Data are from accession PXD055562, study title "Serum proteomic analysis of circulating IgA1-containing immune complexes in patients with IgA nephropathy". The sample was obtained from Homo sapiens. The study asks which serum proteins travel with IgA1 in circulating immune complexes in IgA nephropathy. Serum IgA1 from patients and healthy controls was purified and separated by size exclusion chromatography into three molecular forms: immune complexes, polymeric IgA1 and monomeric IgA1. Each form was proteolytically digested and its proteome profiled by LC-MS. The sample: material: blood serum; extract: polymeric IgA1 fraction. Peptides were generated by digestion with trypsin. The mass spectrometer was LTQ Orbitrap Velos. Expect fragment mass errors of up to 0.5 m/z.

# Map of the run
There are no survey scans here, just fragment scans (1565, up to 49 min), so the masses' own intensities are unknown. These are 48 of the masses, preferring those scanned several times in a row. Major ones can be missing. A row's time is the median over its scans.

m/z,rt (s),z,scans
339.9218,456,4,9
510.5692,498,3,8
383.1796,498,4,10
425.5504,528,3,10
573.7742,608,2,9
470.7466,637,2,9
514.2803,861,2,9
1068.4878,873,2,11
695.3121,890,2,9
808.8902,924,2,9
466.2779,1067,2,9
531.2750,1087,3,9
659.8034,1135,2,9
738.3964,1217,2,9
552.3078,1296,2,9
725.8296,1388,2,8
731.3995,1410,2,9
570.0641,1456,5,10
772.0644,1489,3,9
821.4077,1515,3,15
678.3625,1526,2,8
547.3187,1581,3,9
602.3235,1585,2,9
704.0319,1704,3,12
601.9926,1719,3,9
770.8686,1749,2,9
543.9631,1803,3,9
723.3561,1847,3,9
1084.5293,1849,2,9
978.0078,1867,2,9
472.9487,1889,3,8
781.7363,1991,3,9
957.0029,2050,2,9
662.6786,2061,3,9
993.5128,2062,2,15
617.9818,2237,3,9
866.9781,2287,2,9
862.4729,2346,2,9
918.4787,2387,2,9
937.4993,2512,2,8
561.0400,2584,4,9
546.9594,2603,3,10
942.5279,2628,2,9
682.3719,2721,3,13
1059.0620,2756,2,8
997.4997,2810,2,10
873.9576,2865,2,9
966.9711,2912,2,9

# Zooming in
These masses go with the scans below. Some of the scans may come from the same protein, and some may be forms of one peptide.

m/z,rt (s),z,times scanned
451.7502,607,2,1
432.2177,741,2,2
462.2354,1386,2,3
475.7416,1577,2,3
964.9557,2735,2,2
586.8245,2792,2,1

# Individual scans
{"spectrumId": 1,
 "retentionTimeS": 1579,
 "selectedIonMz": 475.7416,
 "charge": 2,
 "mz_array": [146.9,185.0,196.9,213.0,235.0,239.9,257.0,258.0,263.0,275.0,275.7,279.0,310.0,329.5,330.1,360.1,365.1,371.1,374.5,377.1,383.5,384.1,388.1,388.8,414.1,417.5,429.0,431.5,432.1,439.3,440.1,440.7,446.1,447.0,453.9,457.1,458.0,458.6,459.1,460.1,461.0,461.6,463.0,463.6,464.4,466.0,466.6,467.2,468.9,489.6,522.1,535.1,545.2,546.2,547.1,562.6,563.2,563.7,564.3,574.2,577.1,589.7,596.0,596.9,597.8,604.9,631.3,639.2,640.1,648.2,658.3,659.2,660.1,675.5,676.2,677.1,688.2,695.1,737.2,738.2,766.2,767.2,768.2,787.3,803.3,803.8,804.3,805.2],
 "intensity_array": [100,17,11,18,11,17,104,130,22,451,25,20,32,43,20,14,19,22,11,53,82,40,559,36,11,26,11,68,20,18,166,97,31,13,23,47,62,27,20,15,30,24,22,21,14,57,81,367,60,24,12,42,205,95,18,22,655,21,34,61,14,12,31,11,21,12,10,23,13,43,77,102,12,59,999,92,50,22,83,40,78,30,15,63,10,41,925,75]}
Matches:
#1 AMSSWLQK (confidence 98%)
From: Apolipoprotein B-100 (APOB, P04114)
Ion assignments: 146.9 [y1]; 257.0 [y2-H2O]; 258.0 [y2-NH3]; 275.0 [y2]; 371.1 [y3-NH3]; 377.1 [b4]; 388.1 [y3]; 440.1 [y7++]; 466.6 [prec-H2O++]; 535.1 [a5]; 563.2 [b5]; 574.2 [y4]; 659.2 [b6-NH3]; 660.1 [b6-NH3 M+1]; 676.2 [b6]; 677.1 [b6 M+1]; 787.3 [b7-NH3]; 804.3 [b7]; 805.2 [b7 M+1]

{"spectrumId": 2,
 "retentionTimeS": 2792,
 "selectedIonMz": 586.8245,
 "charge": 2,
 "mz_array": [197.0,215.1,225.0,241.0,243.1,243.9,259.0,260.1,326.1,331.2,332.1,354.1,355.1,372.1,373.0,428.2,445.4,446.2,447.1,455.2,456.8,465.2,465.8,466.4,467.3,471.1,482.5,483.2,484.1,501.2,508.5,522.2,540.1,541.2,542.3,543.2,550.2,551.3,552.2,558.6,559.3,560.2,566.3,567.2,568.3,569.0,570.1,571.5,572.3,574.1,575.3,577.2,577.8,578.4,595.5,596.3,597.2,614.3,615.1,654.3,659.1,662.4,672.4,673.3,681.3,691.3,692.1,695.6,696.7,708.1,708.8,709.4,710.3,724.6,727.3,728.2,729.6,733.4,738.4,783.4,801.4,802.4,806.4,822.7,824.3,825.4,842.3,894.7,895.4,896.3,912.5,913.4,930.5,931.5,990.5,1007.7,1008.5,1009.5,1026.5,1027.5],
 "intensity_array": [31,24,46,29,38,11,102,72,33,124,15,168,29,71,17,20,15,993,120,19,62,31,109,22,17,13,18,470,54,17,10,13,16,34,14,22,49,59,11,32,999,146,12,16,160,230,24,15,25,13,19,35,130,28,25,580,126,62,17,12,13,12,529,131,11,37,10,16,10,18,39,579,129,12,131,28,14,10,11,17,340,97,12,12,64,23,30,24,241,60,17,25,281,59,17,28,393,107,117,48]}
Matches:
#1 ELKENLDRR (confidence 95%)
#2 ELEKNLDRR (confidence 5%)
Two adjacent residues could be the other way round.
From: Protein Shroom3 (SHROOM3, Q8TF72) (or a close relative)
Ion assignments (top candidate): 215.1 [a2]; 225.0 [b2-H2O]; 243.1 [b2]; 331.2 [y2]; 354.1 [b3-NH3]; 355.1 [b3-NH3 M+1]; 446.2 [y3]; 447.1 [y3 M+1]; 465.8 [y7++]; 483.2 [b4-NH3]; 484.1 [b4-NH3 M+1]; 541.2 [y4-H2O]; 542.3 [y4-H2O M+1]; 559.3 [y4]; 560.2 [y4 M+1]; 577.8 [prec-H2O++]; 596.3 [b5-H2O]; 597.2 [b5-H2O M+1]; 614.3 [b5]; 615.1 [b5 M+1]; 673.3 [y5]; 709.4 [b6-H2O]; 710.3 [b6-H2O M+1]; 727.3 [b6]; 728.2 [b6 M+1]; 802.4 [y6]; 824.3 [b7-H2O]; 842.3 [b7]; 913.4 [y7-NH3]; 930.5 [y7]; 931.5 [y7 M+1]; 1026.5 [y8-NH3]; 1027.5 [y8-NH3 M+1]

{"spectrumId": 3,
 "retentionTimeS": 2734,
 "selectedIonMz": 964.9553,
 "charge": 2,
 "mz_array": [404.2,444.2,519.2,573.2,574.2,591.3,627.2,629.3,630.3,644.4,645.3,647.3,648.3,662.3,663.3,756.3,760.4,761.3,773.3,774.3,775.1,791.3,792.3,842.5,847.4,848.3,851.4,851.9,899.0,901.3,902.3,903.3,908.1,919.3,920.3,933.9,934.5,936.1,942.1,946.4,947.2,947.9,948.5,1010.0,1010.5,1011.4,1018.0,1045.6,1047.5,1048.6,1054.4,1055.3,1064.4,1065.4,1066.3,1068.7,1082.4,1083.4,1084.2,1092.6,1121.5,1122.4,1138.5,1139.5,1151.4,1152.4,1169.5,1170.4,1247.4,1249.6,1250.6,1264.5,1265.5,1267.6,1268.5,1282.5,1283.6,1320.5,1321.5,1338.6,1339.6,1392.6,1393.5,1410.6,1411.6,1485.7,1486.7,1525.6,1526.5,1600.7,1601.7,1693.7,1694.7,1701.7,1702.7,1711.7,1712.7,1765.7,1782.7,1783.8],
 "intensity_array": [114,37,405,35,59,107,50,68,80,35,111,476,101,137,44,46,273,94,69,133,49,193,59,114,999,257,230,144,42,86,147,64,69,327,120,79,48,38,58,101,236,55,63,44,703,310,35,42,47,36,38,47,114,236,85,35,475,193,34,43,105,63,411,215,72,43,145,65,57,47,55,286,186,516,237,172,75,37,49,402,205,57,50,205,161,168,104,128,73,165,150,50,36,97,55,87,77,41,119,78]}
Matches:
#1 NLTDFAEQYSIQDWAK (confidence 99%)
From: Apolipoprotein B-100 (APOB, P04114)
Ion assignments: 404.2 [y3]; 444.2 [b4]; 519.2 [y4]; 573.2 [b5-H2O]; 574.2 [b5-NH3]; 591.3 [b5]; 629.3 [y5-H2O]; 630.3 [y5-NH3]; 644.4 [b6-H2O]; 645.3 [b6-NH3]; 647.3 [y5]; 648.3 [y5 M+1]; 662.3 [b6]; 663.3 [b6 M+1]; 760.4 [y6]; 761.3 [y6 M+1]; 773.3 [b7-H2O]; 774.3 [b7-NH3]; 775.1 [b7-NH3 M+1]; 791.3 [b7]; 792.3 [b7 M+1]; 842.5 [y14-H2O++]; 847.4 [y7]; 848.3 [y7 M+1]; 851.4 [y14++]; 901.3 [b8-H2O]; 902.3 [b8-NH3]; 903.3 [b8-NH3 M+1]; 908.1 [y15++]; 919.3 [b8]; 920.3 [b8 M+1]; 1010.5 [y8]; 1011.4 [y8 M+1]; 1054.4 [a9]; 1064.4 [b9-H2O]; 1065.4 [b9-NH3]; 1066.3 [b9-NH3 M+1]; 1082.4 [b9]; 1083.4 [b9 M+1]; 1121.5 [y9-NH3]; 1122.4 [y9-NH3 M+1]; 1138.5 [y9]; 1139.5 [y9 M+1]; 1151.4 [b10-H2O]; 1169.5 [b10]; 1170.4 [b10 M+1]; 1249.6 [y10-H2O]; 1250.6 [y10-NH3]; 1264.5 [b11-H2O]; 1267.6 [y10]; 1268.5 [y10 M+1]; 1282.5 [b11]; 1283.6 [b11 M+1]; 1320.5 [y11-H2O]; 1321.5 [y11-NH3]; 1338.6 [y11]; 1339.6 [y11 M+1]; 1392.6 [b12-H2O]; 1410.6 [b12]; 1411.6 [b12 M+1]; 1485.7 [y12]; 1486.7 [y12 M+1]; 1525.6 [b13]; 1526.5 [b13 M+1]; 1600.7 [y13]; 1601.7 [y13 M+1]; 1693.7 [b14-H2O]; 1701.7 [y14]; 1702.7 [y14 M+1]; 1711.7 [b14]; 1712.7 [b14 M+1]; 1765.7 [b15-NH3]; 1782.7 [b15]; 1783.8 [b15 M+1]

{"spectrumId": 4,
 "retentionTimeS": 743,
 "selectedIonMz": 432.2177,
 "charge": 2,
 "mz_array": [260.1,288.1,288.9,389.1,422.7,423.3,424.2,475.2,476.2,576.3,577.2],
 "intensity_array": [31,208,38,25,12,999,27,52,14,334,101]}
Matches:
#1 EASCKTPK (confidence 65%)
From: Inactive serine/threonine-protein kinase TEX14 (TEX14, Q8IWB6), if the peptide is right
Ion assignments: 288.1 [b3]; 423.3 [prec-H2O++]; 576.3 [y5]; 577.2 [y5 M+1]

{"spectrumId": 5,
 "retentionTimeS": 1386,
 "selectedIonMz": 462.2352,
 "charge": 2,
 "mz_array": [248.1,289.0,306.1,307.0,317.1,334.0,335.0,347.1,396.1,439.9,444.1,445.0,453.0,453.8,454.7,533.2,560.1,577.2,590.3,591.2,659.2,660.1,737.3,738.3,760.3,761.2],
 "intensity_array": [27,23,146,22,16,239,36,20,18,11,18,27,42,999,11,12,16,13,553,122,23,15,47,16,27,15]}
Matches:
#1 DAM[Oxidation]RSVTK (confidence 80%)
#2 DAFAQLMK (confidence 10%)
More than one peptide fits the precursor and some of the fragments.
From: Probable ATP-dependent RNA helicase DDX56 (DDX56, Q9NY93), if the peptide is right
Ion assignments (top candidate): 248.1 [y2]; 289.0 [b5++]; 306.1 [a3]; 334.0 [b3]; 347.1 [y3]; 577.2 [b5]; 590.3 [y5]; 591.2 [y5 M+1]; 659.2 [b6-NH3]; 737.3 [y6]; 738.3 [y6 M+1]; 760.3 [b7-NH3]; 761.2 [b7-NH3 M+1]

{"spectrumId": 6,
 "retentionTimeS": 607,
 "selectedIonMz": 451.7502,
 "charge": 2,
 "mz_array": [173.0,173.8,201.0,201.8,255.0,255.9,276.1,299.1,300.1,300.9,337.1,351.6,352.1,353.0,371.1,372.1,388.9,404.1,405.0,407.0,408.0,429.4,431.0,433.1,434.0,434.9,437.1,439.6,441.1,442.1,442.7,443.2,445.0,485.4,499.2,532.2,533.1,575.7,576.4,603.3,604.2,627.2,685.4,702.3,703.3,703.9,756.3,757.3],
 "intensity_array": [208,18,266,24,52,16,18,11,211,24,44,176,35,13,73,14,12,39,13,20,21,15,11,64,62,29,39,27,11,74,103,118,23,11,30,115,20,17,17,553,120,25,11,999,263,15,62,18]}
Matches:
#1 QAVTNLKE (confidence 60%)
From: Thyroid receptor-interacting protein 11 (TRIP11, Q15643), if the peptide is right
Ion assignments: 352.1 [y6++]; 371.1 [y3-H2O]; 442.7 [prec-H2O++]; 627.2 [b6]; 756.3 [y7-H2O]

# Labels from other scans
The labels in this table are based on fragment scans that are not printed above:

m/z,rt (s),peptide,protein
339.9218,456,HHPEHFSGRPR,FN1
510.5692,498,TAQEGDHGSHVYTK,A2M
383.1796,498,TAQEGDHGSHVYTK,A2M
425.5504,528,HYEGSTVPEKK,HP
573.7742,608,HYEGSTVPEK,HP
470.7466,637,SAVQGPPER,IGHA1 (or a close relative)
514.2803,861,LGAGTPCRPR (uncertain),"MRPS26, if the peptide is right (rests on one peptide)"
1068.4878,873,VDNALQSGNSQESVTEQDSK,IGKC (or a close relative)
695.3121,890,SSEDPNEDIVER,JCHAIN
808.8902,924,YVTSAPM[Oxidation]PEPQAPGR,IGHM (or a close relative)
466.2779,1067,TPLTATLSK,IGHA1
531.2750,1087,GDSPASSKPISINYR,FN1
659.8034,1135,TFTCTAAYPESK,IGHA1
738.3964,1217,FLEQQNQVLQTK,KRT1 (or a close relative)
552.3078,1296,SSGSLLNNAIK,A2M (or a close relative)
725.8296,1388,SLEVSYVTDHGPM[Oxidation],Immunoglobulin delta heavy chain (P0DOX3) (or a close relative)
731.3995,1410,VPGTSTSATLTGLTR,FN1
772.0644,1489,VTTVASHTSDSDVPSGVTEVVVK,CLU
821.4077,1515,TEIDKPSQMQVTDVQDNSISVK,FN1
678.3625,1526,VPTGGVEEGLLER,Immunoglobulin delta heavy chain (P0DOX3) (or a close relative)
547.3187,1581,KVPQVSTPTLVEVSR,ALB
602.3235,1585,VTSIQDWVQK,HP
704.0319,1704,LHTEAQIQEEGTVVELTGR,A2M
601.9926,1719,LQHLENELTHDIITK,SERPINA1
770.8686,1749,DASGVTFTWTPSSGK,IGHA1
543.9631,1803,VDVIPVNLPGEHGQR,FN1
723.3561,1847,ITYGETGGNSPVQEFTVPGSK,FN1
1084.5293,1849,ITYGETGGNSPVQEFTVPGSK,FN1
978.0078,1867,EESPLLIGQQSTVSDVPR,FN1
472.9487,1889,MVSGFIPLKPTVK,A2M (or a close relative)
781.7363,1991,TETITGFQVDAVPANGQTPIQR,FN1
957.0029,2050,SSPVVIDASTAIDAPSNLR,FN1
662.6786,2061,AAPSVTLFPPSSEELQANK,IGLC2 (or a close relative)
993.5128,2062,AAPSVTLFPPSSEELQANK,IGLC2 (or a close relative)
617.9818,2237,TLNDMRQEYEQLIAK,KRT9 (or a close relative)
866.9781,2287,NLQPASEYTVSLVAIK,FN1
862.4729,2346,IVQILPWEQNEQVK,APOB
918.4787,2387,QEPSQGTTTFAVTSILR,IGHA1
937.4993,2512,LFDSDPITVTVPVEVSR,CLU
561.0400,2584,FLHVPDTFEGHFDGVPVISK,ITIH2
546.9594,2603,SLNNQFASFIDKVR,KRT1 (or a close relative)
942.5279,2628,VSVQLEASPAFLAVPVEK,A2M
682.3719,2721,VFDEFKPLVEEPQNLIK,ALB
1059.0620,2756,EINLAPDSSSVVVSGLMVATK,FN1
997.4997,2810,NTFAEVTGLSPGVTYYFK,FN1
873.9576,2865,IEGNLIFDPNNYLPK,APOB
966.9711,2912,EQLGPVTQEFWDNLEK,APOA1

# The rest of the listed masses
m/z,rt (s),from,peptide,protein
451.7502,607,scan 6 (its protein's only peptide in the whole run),QAVTNLKE (uncertain),"TRIP11, if the peptide is right (rests on one peptide)"
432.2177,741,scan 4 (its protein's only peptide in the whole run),EASCKTPK (uncertain),"TEX14, if the peptide is right (rests on one peptide)"
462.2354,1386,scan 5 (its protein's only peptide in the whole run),DAM[Oxidation]RSVTK (uncertain),"DDX56, if the peptide is right (rests on one peptide)"
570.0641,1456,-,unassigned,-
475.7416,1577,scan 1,AMSSWLQK,APOB
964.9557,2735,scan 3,NLTDFAEQYSIQDWAK,APOB
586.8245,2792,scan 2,ELKENLDRR,SHROOM3 (or a close relative)

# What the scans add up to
- Scans 1 and 3: 2 peptides of Apolipoprotein B-100 (APOB, P04114). These scans cover residues 1233-1240 and 2560-2575 of its 4563 residues.